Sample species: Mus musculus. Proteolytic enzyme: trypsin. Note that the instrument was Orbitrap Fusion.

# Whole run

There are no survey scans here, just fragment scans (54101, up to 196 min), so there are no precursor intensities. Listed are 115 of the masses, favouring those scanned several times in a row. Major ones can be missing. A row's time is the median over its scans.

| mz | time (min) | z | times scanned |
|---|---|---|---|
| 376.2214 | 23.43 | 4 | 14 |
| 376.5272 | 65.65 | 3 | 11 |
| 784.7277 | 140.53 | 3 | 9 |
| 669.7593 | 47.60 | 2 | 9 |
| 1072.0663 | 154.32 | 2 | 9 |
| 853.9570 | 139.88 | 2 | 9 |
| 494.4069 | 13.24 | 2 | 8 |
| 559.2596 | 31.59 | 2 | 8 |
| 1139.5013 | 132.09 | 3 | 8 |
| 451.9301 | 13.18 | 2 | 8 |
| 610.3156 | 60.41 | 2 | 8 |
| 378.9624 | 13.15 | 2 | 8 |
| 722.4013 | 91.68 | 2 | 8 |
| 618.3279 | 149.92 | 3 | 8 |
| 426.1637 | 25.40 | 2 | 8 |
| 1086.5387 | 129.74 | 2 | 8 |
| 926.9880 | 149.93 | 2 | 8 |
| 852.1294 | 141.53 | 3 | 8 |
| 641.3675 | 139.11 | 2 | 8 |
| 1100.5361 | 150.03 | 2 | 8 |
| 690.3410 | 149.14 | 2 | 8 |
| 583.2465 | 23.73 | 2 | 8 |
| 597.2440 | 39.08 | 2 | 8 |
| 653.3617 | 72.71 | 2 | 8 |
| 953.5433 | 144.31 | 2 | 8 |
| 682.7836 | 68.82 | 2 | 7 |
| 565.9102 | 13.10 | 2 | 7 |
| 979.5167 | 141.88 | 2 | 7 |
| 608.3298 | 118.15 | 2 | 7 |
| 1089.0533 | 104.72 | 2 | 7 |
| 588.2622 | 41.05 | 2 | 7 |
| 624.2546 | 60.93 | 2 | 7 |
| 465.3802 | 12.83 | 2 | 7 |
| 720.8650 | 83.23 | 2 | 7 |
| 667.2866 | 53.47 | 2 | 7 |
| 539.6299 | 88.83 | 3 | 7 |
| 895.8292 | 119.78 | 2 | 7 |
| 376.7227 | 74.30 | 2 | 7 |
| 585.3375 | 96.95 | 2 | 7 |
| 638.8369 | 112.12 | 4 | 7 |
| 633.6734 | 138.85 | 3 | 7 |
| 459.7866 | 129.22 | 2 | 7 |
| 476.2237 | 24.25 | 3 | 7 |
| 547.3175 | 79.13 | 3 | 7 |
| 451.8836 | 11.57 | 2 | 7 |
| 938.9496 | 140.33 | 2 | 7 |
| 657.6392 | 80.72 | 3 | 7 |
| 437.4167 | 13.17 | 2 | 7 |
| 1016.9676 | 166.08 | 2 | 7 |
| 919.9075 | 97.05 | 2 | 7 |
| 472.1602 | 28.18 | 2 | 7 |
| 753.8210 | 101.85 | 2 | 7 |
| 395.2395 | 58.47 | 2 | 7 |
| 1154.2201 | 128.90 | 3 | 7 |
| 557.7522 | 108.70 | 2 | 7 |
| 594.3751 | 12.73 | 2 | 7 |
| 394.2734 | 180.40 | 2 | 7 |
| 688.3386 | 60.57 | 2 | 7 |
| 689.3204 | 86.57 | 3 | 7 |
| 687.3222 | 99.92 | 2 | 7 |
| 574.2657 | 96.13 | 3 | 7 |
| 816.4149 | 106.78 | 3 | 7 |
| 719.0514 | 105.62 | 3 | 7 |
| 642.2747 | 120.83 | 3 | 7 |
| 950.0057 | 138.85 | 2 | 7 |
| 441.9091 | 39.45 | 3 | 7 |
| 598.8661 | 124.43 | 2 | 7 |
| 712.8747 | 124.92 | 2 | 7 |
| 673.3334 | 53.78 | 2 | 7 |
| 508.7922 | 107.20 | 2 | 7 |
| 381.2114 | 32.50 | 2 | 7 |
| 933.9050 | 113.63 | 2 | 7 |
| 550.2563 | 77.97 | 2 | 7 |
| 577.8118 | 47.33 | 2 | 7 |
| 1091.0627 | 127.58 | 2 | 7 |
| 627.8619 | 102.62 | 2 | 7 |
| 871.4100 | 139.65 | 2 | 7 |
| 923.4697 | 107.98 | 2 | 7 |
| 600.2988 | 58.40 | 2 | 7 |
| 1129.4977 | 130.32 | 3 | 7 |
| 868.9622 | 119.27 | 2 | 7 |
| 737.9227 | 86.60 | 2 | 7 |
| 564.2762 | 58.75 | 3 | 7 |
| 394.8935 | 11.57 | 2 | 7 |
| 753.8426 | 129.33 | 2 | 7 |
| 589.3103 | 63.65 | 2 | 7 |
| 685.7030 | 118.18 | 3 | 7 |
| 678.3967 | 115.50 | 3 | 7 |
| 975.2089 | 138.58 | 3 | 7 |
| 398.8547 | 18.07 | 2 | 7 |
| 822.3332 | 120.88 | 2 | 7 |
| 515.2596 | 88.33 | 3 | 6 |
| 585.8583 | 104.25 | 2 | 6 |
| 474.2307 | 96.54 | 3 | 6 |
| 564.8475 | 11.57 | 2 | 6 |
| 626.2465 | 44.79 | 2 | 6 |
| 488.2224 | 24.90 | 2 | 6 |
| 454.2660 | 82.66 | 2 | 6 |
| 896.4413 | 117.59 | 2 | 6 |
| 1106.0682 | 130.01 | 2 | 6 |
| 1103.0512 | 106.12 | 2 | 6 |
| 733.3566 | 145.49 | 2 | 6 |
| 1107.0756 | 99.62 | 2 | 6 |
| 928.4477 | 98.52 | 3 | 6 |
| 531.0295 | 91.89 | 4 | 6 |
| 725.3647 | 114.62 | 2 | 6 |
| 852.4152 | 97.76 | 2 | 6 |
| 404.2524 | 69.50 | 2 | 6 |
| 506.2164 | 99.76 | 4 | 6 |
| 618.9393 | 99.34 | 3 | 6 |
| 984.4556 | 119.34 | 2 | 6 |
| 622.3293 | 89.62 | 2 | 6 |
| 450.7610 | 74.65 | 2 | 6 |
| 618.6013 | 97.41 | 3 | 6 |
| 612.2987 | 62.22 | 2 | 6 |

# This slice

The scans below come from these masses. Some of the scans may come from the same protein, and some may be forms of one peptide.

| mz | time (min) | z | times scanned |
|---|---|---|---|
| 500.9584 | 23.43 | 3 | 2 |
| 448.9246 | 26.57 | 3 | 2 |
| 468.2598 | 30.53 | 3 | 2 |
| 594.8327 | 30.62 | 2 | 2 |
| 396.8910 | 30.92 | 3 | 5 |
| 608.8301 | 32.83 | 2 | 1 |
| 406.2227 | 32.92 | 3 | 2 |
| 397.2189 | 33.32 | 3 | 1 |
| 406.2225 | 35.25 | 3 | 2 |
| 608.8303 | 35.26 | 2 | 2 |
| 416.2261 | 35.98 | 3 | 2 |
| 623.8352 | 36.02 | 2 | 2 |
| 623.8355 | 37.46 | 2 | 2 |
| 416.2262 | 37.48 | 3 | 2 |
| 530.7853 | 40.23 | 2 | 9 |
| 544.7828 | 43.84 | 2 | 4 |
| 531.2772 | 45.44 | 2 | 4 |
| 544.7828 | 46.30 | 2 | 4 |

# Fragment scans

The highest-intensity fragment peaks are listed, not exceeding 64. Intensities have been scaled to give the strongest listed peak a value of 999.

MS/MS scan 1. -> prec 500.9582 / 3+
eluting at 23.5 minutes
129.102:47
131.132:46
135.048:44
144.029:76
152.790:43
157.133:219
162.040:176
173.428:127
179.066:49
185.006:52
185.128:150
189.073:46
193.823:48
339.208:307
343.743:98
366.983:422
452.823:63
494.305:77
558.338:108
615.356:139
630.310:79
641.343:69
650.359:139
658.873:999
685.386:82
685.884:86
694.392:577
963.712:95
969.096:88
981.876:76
Peptide: IASNQSVDVKKRR (prob. 99%)
Protein: Gag-Pol polyprotein (A0A7S8ZXC7)
Assignments: a2 157.133; b2 185.128; y5++ 343.743; y8++ 494.305; y9++ 558.338; y10++ 615.356; y11-NH3++ 650.359; y11++ 658.873; y12-H2O++ 685.386; y12-NH3++ 685.884; y12++ 694.392

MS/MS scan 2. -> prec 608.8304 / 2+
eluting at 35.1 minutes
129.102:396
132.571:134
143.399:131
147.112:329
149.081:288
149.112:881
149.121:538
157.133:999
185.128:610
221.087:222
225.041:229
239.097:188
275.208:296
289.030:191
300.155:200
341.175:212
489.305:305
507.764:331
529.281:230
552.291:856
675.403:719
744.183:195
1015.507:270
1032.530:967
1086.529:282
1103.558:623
Peptide: IAS[Formyl]NQSVDVKK (prob. 90%)
Protein: Gag-Pol polyprotein (A0A7S8ZXC7)
Assignments: y1-H2O 129.102; y1 147.112; a2 157.133; b2 185.128; y2 275.208; b3 300.155; y4 489.305; y9-H2O++ 507.764; y10++ 552.291; y6 675.403; y9-NH3 1015.507; y9 1032.530; y10-NH3 1086.529; y10 1103.558

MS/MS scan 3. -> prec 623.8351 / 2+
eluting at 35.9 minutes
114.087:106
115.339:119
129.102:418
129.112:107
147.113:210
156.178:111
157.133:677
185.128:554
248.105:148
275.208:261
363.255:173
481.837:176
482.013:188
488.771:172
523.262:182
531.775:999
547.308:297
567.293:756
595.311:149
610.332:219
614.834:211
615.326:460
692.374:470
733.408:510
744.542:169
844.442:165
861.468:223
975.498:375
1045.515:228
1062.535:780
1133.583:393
Peptide: IASNQSVDVK[Carboxymethyl]K (prob. 35%) or something unlisted (prob. 65%)
Protein: Gag-Pol polyprotein (A0A7S8ZXC7), if the peptide is right
Assignments: y1-H2O 129.102; y1 147.113; a2 157.133; b2 185.128; y9-NH3++ 523.262; y9++ 531.775; y4 547.308; y10++ 567.293; prec-H2O++ 614.834; prec-NH3++ 615.326; y6 733.408; y7-NH3 844.442; y7 861.468; y8 975.498; y9-NH3 1045.515; y9 1062.535; y10 1133.583

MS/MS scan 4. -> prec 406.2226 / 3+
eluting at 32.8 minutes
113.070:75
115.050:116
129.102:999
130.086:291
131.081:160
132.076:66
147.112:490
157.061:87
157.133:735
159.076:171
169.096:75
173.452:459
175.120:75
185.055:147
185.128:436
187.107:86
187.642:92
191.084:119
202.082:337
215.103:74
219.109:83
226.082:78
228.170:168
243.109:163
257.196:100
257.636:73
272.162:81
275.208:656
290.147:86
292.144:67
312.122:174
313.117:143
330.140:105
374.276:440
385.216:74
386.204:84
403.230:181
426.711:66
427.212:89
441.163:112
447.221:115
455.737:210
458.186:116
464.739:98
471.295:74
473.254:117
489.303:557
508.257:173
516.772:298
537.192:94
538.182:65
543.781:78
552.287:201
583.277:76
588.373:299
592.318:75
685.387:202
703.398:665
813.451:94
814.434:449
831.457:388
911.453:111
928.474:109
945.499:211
Same neutral mass as scan 2, at another charge, but 2 min earlier. A modification may sit on another residue here, which would move the fragments between the two sites. Shared peaks include that scan's b2, y1, y2, y4 and y10++.
Peptide: IASNQS[Formyl]VDVKK (prob. 90%)
Protein: Gag-Pol polyprotein (A0A7S8ZXC7)
Assignments: y1-H2O 129.102; y1-NH3 130.086; int AS-CO 131.081; y1 147.112; a2 157.133; int AS 159.076; b2 185.128; int S[Formyl]V-CO 187.107; y3++ 187.642; int SN 202.082; int S[Formyl]V 215.103; int VK 228.170; int NQ 243.109; y2-H2O 257.196; b3 272.162; y2 275.208; int SNQ 330.140; y3 374.276; b4 386.204; int QS[Formyl]VD 458.186; y8-NH3++ 464.739; y4-H2O 471.295; y8++ 473.254; y4 489.303; y9-NH3++ 508.257; y9++ 516.772; y10-NH3++ 543.781; y10++ 552.287; y5 588.373; y6-H2O 685.387; y6 703.398; y7-H2O 813.451; y7-NH3 814.434; y7 831.457; y8-NH3 928.474; y8 945.499

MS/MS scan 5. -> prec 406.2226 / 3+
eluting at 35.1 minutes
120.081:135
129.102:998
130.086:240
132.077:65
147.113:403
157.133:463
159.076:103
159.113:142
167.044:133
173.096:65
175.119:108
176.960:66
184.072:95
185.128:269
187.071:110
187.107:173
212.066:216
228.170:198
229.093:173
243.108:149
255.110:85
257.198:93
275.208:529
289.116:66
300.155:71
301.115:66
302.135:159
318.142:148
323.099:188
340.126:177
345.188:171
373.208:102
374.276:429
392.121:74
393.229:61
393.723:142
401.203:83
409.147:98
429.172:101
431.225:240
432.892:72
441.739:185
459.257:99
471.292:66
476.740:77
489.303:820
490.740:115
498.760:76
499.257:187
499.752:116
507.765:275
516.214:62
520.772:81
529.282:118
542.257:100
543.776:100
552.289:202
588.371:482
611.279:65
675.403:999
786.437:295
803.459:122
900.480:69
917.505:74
The same precursor as scan 4, but 2 min later. A modification may sit on another residue here, which would move the fragments between the two sites. The peaks in common include that scan's b2, y1, y2, y3, y4, y5 and y10++.
Peptide: IAS[Formyl]NQSVDVKK (prob. 85%) or something unlisted (prob. 15%)
Protein: Gag-Pol polyprotein (A0A7S8ZXC7)
Assignments: y1-H2O 129.102; y1-NH3 130.086; y1 147.113; a2 157.133; int AS[Formyl]-CO 159.076; int SV-CO 159.113; b2 185.128; int AS[Formyl] 187.071; int SV 187.107; int VK 228.170; int NQ 243.108; y2-H2O 257.198; y2 275.208; b3 300.155; int AS[Formyl]N 301.115; int SVD 302.135; y3 374.276; y7-H2O++ 393.229; y7-NH3++ 393.723; int SVDV 401.203; int AS[Formyl]NQ 429.172; y8++ 459.257; y4-H2O 471.292; y4 489.303; y9-H2O++ 507.765; b5 542.257; y10-NH3++ 543.776; y10++ 552.289; y5 588.371; b6-H2O 611.279; y6 675.403; y7-NH3 786.437; y7 803.459; y8-NH3 900.480; y8 917.505

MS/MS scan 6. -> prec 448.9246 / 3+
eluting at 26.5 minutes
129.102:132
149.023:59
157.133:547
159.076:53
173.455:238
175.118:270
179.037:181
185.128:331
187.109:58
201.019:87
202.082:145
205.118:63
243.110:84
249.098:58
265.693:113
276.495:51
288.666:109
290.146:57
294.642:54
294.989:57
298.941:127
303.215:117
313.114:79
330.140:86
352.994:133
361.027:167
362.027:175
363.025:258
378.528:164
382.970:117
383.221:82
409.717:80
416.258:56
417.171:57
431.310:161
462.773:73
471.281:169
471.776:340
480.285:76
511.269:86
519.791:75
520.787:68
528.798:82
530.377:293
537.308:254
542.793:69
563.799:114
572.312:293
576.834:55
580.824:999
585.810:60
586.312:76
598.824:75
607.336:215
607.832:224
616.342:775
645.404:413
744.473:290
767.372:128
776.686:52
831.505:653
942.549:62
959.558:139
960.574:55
Compared with scan 1, the neutral mass is about 156.10 Da lighter. Shared peaks include that scan's b2. Shifted by that mass, divided by the ion's charge: that scan's y5++ to 265.693 (y4++ here), y8++ to 416.258 (y7++ here), y9++ to 480.285 (y8++ here), y10++ to 537.308 (y9++ here), y11++ to 580.824 (y10++ here).
Peptide: IASNQSVDVKKR (prob. 99%)
Protein: Gag-Pol polyprotein (A0A7S8ZXC7)
Assignments: a2 157.133; int AS 159.076; y1 175.118; b2 185.128; int SV 187.109; int SN 202.082; int NQ 243.110; y4++ 265.693; y2 303.215; int SNQ 330.140; y7++ 416.258; int SNQS 417.171; y3 431.310; y8-H2O++ 471.281; y8-NH3++ 471.776; y8++ 480.285; y9-NH3++ 528.798; y4 530.377; y9++ 537.308; y10-NH3++ 572.312; y10++ 580.824; y11-H2O++ 607.336; y11-NH3++ 607.832; y11++ 616.342; y5 645.404; y6 744.473; y7 831.505; y8 959.558

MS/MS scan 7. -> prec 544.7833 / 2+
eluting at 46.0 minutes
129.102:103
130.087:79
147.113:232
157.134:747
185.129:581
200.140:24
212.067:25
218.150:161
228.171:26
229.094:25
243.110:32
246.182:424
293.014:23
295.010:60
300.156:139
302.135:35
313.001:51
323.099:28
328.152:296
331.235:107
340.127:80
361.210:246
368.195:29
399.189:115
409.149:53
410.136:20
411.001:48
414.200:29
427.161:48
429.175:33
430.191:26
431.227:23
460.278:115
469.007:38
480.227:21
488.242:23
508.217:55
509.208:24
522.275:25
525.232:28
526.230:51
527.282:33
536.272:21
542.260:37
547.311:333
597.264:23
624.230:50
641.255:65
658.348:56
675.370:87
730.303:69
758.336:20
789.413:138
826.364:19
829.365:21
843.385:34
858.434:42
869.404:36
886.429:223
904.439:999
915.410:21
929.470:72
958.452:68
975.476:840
Against scan 4, the neutral mass is about 128.09 Da lighter. Recurring here: that scan's b2 and y1. Shifted by that mass, divided by the ion's charge: scan 4's y3 to 246.182 (y2 here), y4 to 361.210 (y3 here), y5 to 460.278 (y4 here), y10++ to 488.242 (y9++ here).
Peptide: IAS[Formyl]NQSVDVK (prob. 90%)
Protein: Gag-Pol polyprotein (A0A7S8ZXC7)
Assignments: y1-H2O 129.102; y1-NH3 130.087; y1 147.113; a2 157.134; b2 185.129; y2-H2O 228.171; int NQ 243.110; y2 246.182; b3 300.156; int SVD 302.135; y3 361.210; b4 414.200; int AS[Formyl]NQ 429.175; int QSVD 430.191; y4 460.278; y9++ 488.242; b5-NH3 525.232; prec-NH3++ 536.272; b5 542.260; y5 547.311; y6-NH3 658.348; y6 675.370; y7 789.413; b8-NH3 826.364; b8 843.385; y8-H2O 886.429; y8 904.439; y9-NH3 958.452; y9 975.476

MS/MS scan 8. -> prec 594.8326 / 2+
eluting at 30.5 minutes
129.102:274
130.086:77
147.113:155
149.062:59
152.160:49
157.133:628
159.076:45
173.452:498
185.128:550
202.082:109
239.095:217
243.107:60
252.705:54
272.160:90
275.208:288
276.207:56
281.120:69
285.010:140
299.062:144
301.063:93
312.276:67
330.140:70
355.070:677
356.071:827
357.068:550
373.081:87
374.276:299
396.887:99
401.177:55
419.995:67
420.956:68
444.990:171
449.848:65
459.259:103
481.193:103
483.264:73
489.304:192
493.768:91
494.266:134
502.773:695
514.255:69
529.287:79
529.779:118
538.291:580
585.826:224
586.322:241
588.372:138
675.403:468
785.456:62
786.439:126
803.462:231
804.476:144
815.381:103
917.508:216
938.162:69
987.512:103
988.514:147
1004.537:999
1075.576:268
Relative to scan 4, the neutral mass is about 28.00 Da lighter. Recurring here: that scan's b2, b3, y1, y2, y3, y4 and y5. Shifted by that mass, divided by the ion's charge: scan 4's y6 to 675.403, y7 to 803.462, y8 to 917.508, y8++ to 459.259, y9++ to 502.773.
Peptide: IASNQSVDVKK (prob. 99%)
Protein: Gag-Pol polyprotein (A0A7S8ZXC7)
Assignments: y1-H2O 129.102; y1-NH3 130.086; y1 147.113; a2 157.133; int AS 159.076; b2 185.128; int SN 202.082; int NQ 243.107; b3 272.160; y2 275.208; int SNQ 330.140; y3 374.276; int ASNQ 401.177; y8++ 459.259; y4 489.304; y9-H2O++ 493.768; y9++ 502.773; y10-H2O++ 529.287; y10-NH3++ 529.779; y10++ 538.291; prec-H2O++ 585.826; prec-NH3++ 586.322; y5 588.372; y6 675.403; y7-H2O 785.456; y7-NH3 786.439; y7 803.462; b8 815.381; y8 917.508; y9-NH3 987.512; y9 1004.537; y10 1075.576

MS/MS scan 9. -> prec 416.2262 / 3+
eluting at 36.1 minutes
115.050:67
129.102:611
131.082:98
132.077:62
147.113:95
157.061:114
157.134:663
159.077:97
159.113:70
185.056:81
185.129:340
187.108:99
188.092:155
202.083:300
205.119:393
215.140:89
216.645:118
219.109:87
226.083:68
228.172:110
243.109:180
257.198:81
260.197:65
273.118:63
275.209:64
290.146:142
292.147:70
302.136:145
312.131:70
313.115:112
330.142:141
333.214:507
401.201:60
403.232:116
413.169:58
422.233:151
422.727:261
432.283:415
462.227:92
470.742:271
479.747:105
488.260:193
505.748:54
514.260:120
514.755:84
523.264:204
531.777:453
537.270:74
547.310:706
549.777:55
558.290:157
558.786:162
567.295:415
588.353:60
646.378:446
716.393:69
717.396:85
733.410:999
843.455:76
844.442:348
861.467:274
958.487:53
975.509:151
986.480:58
Peptide: IASNQSVDVKK[Carboxymethyl] (prob. 45%) or IASNQSVDVK[Carboxymethyl]K (prob. 30%) or something unlisted (prob. 25%)
These differ only in where the modification sits.
Protein: Gag-Pol polyprotein (A0A7S8ZXC7), if the peptide is right
Assignments, taking the likeliest candidate: int AS-CO 131.082; a2 157.134; int AS 159.077; b2 185.129; y1-H2O 187.108; y1-NH3 188.092; int SN 202.083; y1 205.119; y3++ 216.645; int VK 228.172; int NQ 243.109; int ASN 273.118; int SVD 302.136; int SNQ-H2O 312.131; int SNQ 330.142; y2 333.214; int SVDV 401.201; y7-H2O++ 422.233; y7-NH3++ 422.727; y3 432.283; y8-NH3++ 479.747; y8++ 488.260; b5 514.260; y9-NH3++ 523.264; y9++ 531.777; y4 547.310; y10-H2O++ 558.290; y10-NH3++ 558.786; y10++ 567.295; y5 646.378; y6 733.410; y7-H2O 843.455; y7-NH3 844.442; y7 861.467; y8-NH3 958.487; y8 975.509

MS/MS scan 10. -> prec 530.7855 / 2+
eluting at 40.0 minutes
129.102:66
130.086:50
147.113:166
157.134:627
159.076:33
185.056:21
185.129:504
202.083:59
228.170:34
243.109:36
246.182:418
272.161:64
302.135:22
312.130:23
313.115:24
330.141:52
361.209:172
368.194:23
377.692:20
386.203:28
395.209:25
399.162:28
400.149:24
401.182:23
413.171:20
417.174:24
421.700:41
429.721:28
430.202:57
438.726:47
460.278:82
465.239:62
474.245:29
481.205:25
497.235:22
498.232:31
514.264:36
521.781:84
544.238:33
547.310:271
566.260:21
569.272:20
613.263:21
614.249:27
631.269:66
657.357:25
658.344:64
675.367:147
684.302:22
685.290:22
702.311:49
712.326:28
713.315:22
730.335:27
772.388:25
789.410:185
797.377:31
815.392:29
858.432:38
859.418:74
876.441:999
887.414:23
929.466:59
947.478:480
Compared with scan 7, the neutral mass is about 28.00 Da lighter. The peaks in common include that scan's b2, y1, y2, y3, y4, y5, y6 and y7. Moved by the same mass: scan 7's b3 to 272.161, b4 to 386.203, b5 to 514.264, b8 to 815.392, y8 to 876.441.
Peptide: IASNQSVDVK (prob. 99%)
Protein: Gag-Pol polyprotein (A0A7S8ZXC7)
Assignments: y1-H2O 129.102; y1-NH3 130.086; y1 147.113; a2 157.134; int AS 159.076; b2 185.129; int SN 202.083; y2-H2O 228.170; int NQ 243.109; y2 246.182; b3 272.161; int SVD 302.135; int SNQ-H2O 312.130; int SNQ 330.141; y3 361.209; b4-H2O 368.194; b4 386.203; y7++ 395.209; int ASNQ 401.182; int SNQS 417.174; y8-H2O++ 429.721; y8++ 438.726; y4 460.278; y9-H2O++ 465.239; y9++ 474.245; b5-NH3 497.235; b5 514.264; prec-H2O++ 521.781; y5 547.310; y6-H2O 657.357; y6-NH3 658.344; y6 675.367; y7-NH3 772.388; y7 789.410; b8-H2O 797.377; b8 815.392; y8-H2O 858.432; y8-NH3 859.418; y8 876.441; y9-H2O 929.466; y9 947.478

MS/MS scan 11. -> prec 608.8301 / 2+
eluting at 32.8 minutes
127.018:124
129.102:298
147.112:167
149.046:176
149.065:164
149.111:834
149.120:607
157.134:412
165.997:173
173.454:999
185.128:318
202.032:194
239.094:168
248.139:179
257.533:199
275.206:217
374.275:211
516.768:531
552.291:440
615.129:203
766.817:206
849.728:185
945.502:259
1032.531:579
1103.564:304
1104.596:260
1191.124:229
Same neutral mass as scan 4, at another charge and at about the same time. The peaks in common include scan 4's b2, y1, y2, y3, y8, y9++ and y10++.
Peptide: IASNQS[Formyl]VDVKK (prob. 75%) or IAS[Formyl]NQSVDVKK (prob. 5%) or something unlisted (prob. 20%)
These differ only in where the modification sits.
Protein: Gag-Pol polyprotein (A0A7S8ZXC7)
Assignments, taking the likeliest candidate: y1-H2O 129.102; y1 147.112; a2 157.134; b2 185.128; y2 275.206; y3 374.275; y9++ 516.768; y10++ 552.291; y8 945.502; y9 1032.531; y10 1103.564

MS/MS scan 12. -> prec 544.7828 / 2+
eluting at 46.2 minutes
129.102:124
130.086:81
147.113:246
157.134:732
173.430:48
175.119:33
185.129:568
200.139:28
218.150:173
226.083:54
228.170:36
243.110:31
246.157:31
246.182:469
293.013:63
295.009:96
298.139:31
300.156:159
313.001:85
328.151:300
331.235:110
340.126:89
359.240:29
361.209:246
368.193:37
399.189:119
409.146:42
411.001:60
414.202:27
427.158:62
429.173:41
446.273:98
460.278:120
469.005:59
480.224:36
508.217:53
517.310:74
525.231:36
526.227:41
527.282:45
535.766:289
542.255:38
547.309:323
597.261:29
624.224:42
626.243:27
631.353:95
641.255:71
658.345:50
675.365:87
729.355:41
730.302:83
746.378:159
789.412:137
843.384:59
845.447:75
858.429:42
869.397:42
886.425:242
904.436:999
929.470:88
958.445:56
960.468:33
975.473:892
The same precursor as scan 7 and at about the same time. The peaks in common include that scan's y2, y3, y4, y5, y6, y7, y8 and y9.
Peptide: IAS[Formyl]NQSVDVK (prob. 90%)
Protein: Gag-Pol polyprotein (A0A7S8ZXC7)
Assignments: y1-H2O 129.102; y1-NH3 130.086; y1 147.113; a2 157.134; b2 185.129; y2-H2O 228.170; int NQ 243.110; y2 246.182; b3 300.156; y3 361.209; b4 414.202; int AS[Formyl]NQ 429.173; y4 460.278; b5-NH3 525.231; b5 542.255; y5 547.309; y6-NH3 658.345; y6 675.365; y7 789.412; b8 843.384; y8-H2O 886.425; y8 904.436; y9-NH3 958.445; y9 975.473

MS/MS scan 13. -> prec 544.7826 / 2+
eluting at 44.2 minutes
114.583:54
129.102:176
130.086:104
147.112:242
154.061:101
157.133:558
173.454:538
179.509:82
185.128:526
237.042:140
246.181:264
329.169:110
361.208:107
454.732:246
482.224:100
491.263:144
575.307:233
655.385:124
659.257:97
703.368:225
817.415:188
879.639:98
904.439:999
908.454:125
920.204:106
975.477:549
Same precursor as scan 12, but 2 min earlier. A modification may sit on another residue here, which would move the fragments between the two sites. The peaks in common include scan 12's b2, y1, y2, y3, y8 and y9.
Peptide: IASNQS[Formyl]VDVK (prob. 85%) or something unlisted (prob. 15%)
Protein: Gag-Pol polyprotein (A0A7S8ZXC7)
Assignments: y1-H2O 129.102; y1-NH3 130.086; y1 147.112; a2 157.133; b2 185.128; y2 246.181; y3 361.208; y5 575.307; y6 703.368; y7 817.415; y8 904.439; y9 975.477

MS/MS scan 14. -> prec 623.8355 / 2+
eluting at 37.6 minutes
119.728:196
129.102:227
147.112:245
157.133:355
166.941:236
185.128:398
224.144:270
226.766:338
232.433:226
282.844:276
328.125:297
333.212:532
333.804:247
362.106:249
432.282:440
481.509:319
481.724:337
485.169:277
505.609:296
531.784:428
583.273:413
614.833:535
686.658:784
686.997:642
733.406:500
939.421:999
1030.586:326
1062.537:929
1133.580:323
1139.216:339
Relative to scan 8, this peptide measures about 58.01 Da heavier. Recurring here: that scan's b2 and y1. Moved by the same mass: that scan's y2 to 333.212, y3 to 432.282, y6 to 733.406, y9 to 1062.537, y10 to 1133.580.
Peptide: IASNQSVDVK[Carboxymethyl]K (prob. 75%) or something unlisted (prob. 25%)
Protein: Gag-Pol polyprotein (A0A7S8ZXC7), if the peptide is right
Assignments: y1-H2O 129.102; y1 147.112; a2 157.133; b2 185.128; y2 333.212; y3 432.282; prec-H2O++ 614.833; y6 733.406; y9 1062.537; y10 1133.580

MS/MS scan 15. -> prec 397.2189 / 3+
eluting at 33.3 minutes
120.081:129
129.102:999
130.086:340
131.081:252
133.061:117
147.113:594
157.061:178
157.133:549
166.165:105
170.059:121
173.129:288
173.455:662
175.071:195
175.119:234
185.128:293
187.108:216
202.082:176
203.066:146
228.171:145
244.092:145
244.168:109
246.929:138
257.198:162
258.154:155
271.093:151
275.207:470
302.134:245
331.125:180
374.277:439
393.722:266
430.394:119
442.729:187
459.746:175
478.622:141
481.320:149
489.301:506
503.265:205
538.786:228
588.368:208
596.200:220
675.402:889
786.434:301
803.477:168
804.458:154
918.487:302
Compared with scan 8, the neutral mass is about 0.98 Da heavier. Shared peaks include scan 8's b2, y1, y2, y3, y4, y5 and y6. Moved by the same mass, divided by the ion's charge: that scan's y8 to 918.487, y8++ to 459.746, y9++ to 503.265, y10++ to 538.786.
Peptide: IASN[Deamidated]QSVDVKK (prob. 75%) or IASNQ[Deamidated]SVDVKK (prob. 25%)
These differ only in where the modification sits.
Protein: Gag-Pol polyprotein (A0A7S8ZXC7)
Assignments, taking the likeliest candidate: y1-H2O 129.102; y1-NH3 130.086; y1 147.113; a2 157.133; int SN[Deamidated]-CO 175.071; b2 185.128; int SV 187.108; int SN[Deamidated] 203.066; int VK 228.171; int N[Deamidated]Q 244.092; a3 244.168; y2-H2O 257.198; y2 275.207; int SVD 302.134; int SN[Deamidated]Q 331.125; y3 374.277; y7-NH3++ 393.722; y8++ 459.746; y4 489.301; y9++ 503.265; y10++ 538.786; y5 588.368; y6 675.402; y7-NH3 786.434; y8 918.487

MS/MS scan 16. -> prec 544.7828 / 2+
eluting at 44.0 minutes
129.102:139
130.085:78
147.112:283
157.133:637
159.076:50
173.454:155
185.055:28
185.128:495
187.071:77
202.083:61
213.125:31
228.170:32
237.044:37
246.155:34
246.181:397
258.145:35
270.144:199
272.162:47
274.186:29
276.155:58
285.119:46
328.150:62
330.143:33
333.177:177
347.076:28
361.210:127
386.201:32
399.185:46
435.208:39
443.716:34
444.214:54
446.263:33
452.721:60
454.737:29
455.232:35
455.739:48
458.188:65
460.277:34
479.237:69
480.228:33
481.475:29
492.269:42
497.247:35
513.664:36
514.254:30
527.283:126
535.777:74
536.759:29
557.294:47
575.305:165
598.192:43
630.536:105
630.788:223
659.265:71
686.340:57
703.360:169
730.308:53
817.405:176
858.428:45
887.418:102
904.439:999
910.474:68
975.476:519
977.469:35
Same precursor as scan 12, but 2 min earlier. A modification may sit on another residue here, which would move the fragments between the two sites. Recurring here: that scan's b2, y1, y2, y3, y4, y8 and y9.
Peptide: IASNQS[Formyl]VDVK (prob. 90%)
Protein: Gag-Pol polyprotein (A0A7S8ZXC7)
Assignments: y1-H2O 129.102; y1-NH3 130.085; y1 147.112; a2 157.133; int AS 159.076; b2 185.128; int SN 202.083; y2-H2O 228.170; y2 246.181; b3 272.162; int SNQ 330.143; y3 361.210; b4 386.201; y8-H2O++ 443.716; y8-NH3++ 444.214; y8++ 452.721; int QS[Formyl]VD 458.188; y4 460.277; y9-H2O++ 479.237; b5 514.254; prec-H2O++ 535.777; y5-H2O 557.294; y5 575.305; y6-NH3 686.340; y6 703.360; y7 817.405; y8-NH3 887.418; y8 904.439; y9 975.476

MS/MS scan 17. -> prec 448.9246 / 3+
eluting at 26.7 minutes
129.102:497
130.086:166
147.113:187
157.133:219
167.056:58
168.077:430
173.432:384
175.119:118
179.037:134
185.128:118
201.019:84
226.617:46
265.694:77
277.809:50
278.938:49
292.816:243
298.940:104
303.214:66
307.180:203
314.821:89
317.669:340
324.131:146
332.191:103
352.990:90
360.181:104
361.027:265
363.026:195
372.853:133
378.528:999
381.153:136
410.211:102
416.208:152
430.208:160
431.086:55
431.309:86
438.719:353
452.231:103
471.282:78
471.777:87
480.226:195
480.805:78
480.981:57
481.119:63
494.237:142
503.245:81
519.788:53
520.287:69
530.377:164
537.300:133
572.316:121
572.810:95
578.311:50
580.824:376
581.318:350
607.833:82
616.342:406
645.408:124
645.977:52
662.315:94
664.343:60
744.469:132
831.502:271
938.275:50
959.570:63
Same precursor as scan 6 and at about the same time. Recurring here: that scan's y4++, y5, y6, y7, y8, y9++, y10++ and y11++.
Peptide: IASNQSVDVKKR (prob. 99%)
Protein: Gag-Pol polyprotein (A0A7S8ZXC7)
Assignments: a2 157.133; y1 175.119; b2 185.128; y4++ 265.694; y2 303.214; y3 431.309; y8-H2O++ 471.282; y8-NH3++ 471.777; y4 530.377; y9++ 537.300; y10-NH3++ 572.316; y10++ 580.824; y11-NH3++ 607.833; y11++ 616.342; y5 645.408; y6 744.469; y7 831.502; y8 959.570

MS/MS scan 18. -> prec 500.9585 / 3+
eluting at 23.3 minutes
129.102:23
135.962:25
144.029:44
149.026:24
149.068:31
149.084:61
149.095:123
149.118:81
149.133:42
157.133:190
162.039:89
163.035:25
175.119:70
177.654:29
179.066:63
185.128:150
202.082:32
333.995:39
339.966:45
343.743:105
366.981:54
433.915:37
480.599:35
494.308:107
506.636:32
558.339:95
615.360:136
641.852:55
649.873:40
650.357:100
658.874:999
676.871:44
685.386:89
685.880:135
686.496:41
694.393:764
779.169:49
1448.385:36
The same precursor as scan 1 and at about the same time. The peaks in common include that scan's b2, y5++, y8++, y9++, y10++, y11++ and y12++.
Peptide: IASNQSVDVKKRR (prob. 99%)
Protein: Gag-Pol polyprotein (A0A7S8ZXC7)
Assignments: a2 157.133; y1 175.119; b2 185.128; int SN 202.082; y5++ 343.743; y8++ 494.308; y9++ 558.339; y10++ 615.360; y11-H2O++ 649.873; y11-NH3++ 650.357; y11++ 658.874; y12-H2O++ 685.386; y12-NH3++ 685.880; y12++ 694.393

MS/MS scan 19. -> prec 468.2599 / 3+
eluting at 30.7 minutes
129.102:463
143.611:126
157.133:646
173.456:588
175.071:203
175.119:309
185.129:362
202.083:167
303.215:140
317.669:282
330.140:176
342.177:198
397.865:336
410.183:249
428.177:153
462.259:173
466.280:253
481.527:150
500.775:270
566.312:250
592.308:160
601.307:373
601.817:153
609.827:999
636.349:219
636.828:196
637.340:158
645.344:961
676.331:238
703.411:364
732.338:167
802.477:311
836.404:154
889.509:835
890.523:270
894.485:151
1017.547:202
Relative to scan 6, the neutral mass is about 58.01 Da heavier. Shared peaks include scan 6's b2, y1 and y2. Moved by the same mass, divided by the ion's charge: scan 6's y5 to 703.411, y6 to 802.477, y7 to 889.509, y9++ to 566.312, y10++ to 609.827.
Peptide: IASNQSVDVK[Carboxymethyl]KR (prob. 70%) or something unlisted (prob. 30%)
Protein: Gag-Pol polyprotein (A0A7S8ZXC7), if the peptide is right
Assignments: a2 157.133; y1 175.119; b2 185.129; int SN 202.083; y2 303.215; int SNQ 330.140; prec-H2O+++ 462.259; y8-NH3++ 500.775; y9++ 566.312; y10-NH3++ 601.307; y10++ 609.827; y11-NH3++ 636.828; y11++ 645.344; y5 703.411; y6 802.477; y7 889.509

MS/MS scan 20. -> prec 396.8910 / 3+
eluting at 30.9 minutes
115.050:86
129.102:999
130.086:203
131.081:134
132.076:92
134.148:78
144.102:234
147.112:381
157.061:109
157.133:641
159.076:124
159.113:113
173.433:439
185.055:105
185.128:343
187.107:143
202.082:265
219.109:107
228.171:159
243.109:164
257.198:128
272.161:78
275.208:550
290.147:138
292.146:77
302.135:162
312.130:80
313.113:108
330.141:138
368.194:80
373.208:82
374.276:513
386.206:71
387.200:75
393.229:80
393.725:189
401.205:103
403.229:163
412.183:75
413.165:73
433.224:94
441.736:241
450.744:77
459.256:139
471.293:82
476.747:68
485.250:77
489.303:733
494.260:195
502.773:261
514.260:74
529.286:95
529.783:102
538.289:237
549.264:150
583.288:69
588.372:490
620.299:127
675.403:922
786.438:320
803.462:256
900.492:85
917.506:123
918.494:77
Same neutral mass as scan 8, at another charge and at about the same time. Shared peaks include scan 8's y4, y5, y6, y7, y8, y8++, y9++ and y10++.
Peptide: IASNQSVDVKK (prob. 99%)
Protein: Gag-Pol polyprotein (A0A7S8ZXC7)
Assignments: y1-H2O 129.102; y1-NH3 130.086; int AS-CO 131.081; y1 147.112; a2 157.133; int AS 159.076; int SV-CO 159.113; b2 185.128; int SV 187.107; int SN 202.082; int VK 228.171; int NQ 243.109; y2-H2O 257.198; b3 272.161; y2 275.208; int SVD 302.135; int SNQ-H2O 312.130; int SNQ 330.141; b4-H2O 368.194; y3 374.276; b4 386.206; y7-H2O++ 393.229; y7-NH3++ 393.725; int SVDV 401.205; y8-NH3++ 450.744; y8++ 459.256; y4-H2O 471.293; y4 489.303; y9-NH3++ 494.260; y9++ 502.773; b5 514.260; y10-H2O++ 529.286; y10-NH3++ 529.783; y10++ 538.289; b6-H2O 583.288; y5 588.372; y6 675.403; y7-NH3 786.438; y7 803.462; y8 917.506

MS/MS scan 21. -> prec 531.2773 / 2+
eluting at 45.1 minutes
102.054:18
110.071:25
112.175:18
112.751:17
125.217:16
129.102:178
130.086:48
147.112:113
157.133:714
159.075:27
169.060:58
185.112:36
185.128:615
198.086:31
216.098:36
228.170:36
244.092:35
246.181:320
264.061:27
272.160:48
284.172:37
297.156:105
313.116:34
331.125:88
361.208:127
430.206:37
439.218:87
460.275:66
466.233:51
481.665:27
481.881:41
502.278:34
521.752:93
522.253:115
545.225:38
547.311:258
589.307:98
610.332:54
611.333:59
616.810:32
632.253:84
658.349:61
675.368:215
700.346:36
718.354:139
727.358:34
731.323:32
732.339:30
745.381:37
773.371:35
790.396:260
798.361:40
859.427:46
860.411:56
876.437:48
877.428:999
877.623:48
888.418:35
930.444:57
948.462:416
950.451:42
Against scan 10, this peptide measures about 0.98 Da heavier. Recurring here: that scan's b2, b3, y1, y2, y3, y4, y5 and y6. Moved by the same mass, divided by the ion's charge: that scan's y7 to 790.396, y8 to 877.428, y8++ to 439.218, y9 to 948.462.
Peptide: IASN[Deamidated]QSVDVK (prob. 99%)
Protein: Gag-Pol polyprotein (A0A7S8ZXC7)
Assignments: y1-H2O 129.102; y1-NH3 130.086; y1 147.112; a2 157.133; int AS 159.075; b2 185.128; int QS-H2O 198.086; int QS 216.098; y2-H2O 228.170; int N[Deamidated]Q 244.092; y2 246.181; b3 272.160; int SN[Deamidated]Q-H2O 313.116; int SN[Deamidated]Q 331.125; y3 361.208; y8-H2O++ 430.206; y8++ 439.218; y4 460.275; y5 547.311; y6 675.368; y7-NH3 773.371; y7 790.396; b8-H2O 798.361; y8 877.428; y9-H2O 930.444; y9 948.462

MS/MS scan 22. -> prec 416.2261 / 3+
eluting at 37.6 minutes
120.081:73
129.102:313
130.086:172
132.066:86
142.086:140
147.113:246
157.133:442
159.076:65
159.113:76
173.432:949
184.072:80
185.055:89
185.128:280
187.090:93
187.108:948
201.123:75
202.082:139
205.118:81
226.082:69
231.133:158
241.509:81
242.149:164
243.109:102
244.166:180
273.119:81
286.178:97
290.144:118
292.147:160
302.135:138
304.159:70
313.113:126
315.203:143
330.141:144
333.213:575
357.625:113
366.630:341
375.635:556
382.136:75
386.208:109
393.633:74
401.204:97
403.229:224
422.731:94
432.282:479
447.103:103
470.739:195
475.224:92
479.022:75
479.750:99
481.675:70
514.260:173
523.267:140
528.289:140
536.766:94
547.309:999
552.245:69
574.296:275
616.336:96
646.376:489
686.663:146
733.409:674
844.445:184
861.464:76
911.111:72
Relative to scan 20, the neutral mass is about 58.01 Da heavier. Recurring here: scan 20's b2, b4, b5 and y1. Moved by the same mass: that scan's y2 to 333.213, y3 to 432.282, y4 to 547.309, y5 to 646.376, y6 to 733.409.
Peptide: IASNQSVDVK[Carboxymethyl]K (prob. 75%) or something unlisted (prob. 25%)
Protein: Gag-Pol polyprotein (A0A7S8ZXC7), if the peptide is right
Assignments: y1-H2O 129.102; y1-NH3 130.086; y1 147.113; a2 157.133; int AS 159.076; int SV-CO 159.113; int SN-H2O 184.072; b2 185.128; int SV 187.108; int SN 202.082; int NQ 243.109; a3 244.166; int ASN 273.119; int VK[Carboxymethyl] 286.178; int SVD 302.135; y2-H2O 315.203; int SNQ 330.141; y2 333.213; b4 386.208; int DVK[Carboxymethyl] 401.204; y3 432.282; y8-NH3++ 479.750; b5 514.260; y9-NH3++ 523.267; y4 547.309; y5 646.376; y6 733.409; y7-NH3 844.445; y7 861.464

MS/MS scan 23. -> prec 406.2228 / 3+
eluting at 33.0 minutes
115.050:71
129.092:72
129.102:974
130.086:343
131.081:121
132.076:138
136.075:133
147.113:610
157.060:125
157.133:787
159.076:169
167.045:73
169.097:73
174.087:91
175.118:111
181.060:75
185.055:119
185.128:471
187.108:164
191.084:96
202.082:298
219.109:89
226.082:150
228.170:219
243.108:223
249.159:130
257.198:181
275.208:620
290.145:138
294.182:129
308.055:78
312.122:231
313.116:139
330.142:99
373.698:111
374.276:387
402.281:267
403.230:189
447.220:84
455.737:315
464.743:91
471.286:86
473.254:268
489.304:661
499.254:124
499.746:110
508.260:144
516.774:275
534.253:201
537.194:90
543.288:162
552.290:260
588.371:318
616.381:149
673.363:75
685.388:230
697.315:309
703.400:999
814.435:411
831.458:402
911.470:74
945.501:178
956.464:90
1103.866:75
The same neutral mass as scan 2, in a different charge state, but 2 min earlier. A modification may sit on another residue here, which would move the fragments between the two sites. The peaks in common include that scan's b2, y1, y2, y4 and y10++.
Peptide: IASNQS[Formyl]VDVKK (prob. 90%)
Protein: Gag-Pol polyprotein (A0A7S8ZXC7)
Assignments: y1-H2O 129.102; y1-NH3 130.086; int AS-CO 131.081; y1 147.113; a2 157.133; int AS 159.076; int SN-CO 174.087; b2 185.128; int SN 202.082; int VK 228.170; int NQ 243.108; y2-H2O 257.198; y2 275.208; int SNQ 330.142; y3 374.276; y8-NH3++ 464.743; y8++ 473.254; y4 489.304; y9-NH3++ 508.260; y9++ 516.774; y10-H2O++ 543.288; y10++ 552.290; y5 588.371; y6-H2O 685.388; y6 703.400; y7-NH3 814.435; y7 831.458; y8 945.501

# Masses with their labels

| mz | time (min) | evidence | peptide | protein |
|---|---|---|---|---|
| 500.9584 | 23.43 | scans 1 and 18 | IASNQSVDVKKRR | Gag-Pol polyprotein (A0A7S8ZXC7) |
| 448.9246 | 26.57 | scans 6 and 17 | IASNQSVDVKKR | Gag-Pol polyprotein (A0A7S8ZXC7) |
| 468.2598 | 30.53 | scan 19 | IASNQSVDVK[Carboxymethyl]KR (uncertain) | Gag-Pol polyprotein (A0A7S8ZXC7), if the peptide is right |
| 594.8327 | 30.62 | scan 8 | IASNQSVDVKK | Gag-Pol polyprotein (A0A7S8ZXC7) |
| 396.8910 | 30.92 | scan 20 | IASNQSVDVKK | Gag-Pol polyprotein (A0A7S8ZXC7) |
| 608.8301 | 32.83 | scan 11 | IASNQS[Formyl]VDVKK (site uncertain) | Gag-Pol polyprotein (A0A7S8ZXC7) |
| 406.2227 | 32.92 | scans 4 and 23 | IASNQS[Formyl]VDVKK | Gag-Pol polyprotein (A0A7S8ZXC7) |
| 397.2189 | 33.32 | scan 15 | IASN[Deamidated]QSVDVKK (site uncertain) | Gag-Pol polyprotein (A0A7S8ZXC7) |
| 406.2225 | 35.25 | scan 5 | IAS[Formyl]NQSVDVKK | Gag-Pol polyprotein (A0A7S8ZXC7) |
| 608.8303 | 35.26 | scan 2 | IAS[Formyl]NQSVDVKK | Gag-Pol polyprotein (A0A7S8ZXC7) |
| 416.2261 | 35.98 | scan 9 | IASNQSVDVKK[Carboxymethyl] (only a guess) | Gag-Pol polyprotein (A0A7S8ZXC7), if the peptide is right |
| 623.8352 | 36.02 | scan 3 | IASNQSVDVK[Carboxymethyl]K (only a guess) | Gag-Pol polyprotein (A0A7S8ZXC7), if the peptide is right |
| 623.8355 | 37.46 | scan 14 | IASNQSVDVK[Carboxymethyl]K (uncertain) | Gag-Pol polyprotein (A0A7S8ZXC7), if the peptide is right |
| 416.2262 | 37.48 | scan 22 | IASNQSVDVK[Carboxymethyl]K (uncertain) | Gag-Pol polyprotein (A0A7S8ZXC7), if the peptide is right |
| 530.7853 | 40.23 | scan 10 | IASNQSVDVK | Gag-Pol polyprotein (A0A7S8ZXC7) |
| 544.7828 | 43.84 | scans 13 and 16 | IASNQS[Formyl]VDVK | Gag-Pol polyprotein (A0A7S8ZXC7) |
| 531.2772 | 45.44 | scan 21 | IASN[Deamidated]QSVDVK | Gag-Pol polyprotein (A0A7S8ZXC7) |
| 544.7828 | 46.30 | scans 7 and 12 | IAS[Formyl]NQSVDVK | Gag-Pol polyprotein (A0A7S8ZXC7) |

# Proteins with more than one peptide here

- Scans 1, 2, 4, 5, 6, 7, 8, 10, 11, 12, 13, 15, 16, 17, 18, 20, 21 and 23: 4 peptides of Gag-Pol polyprotein (A0A7S8ZXC7). These scans cover residues 22-34 of its 1734 residues. Scans 3, 9, 14, 19 and 22 may belong here too.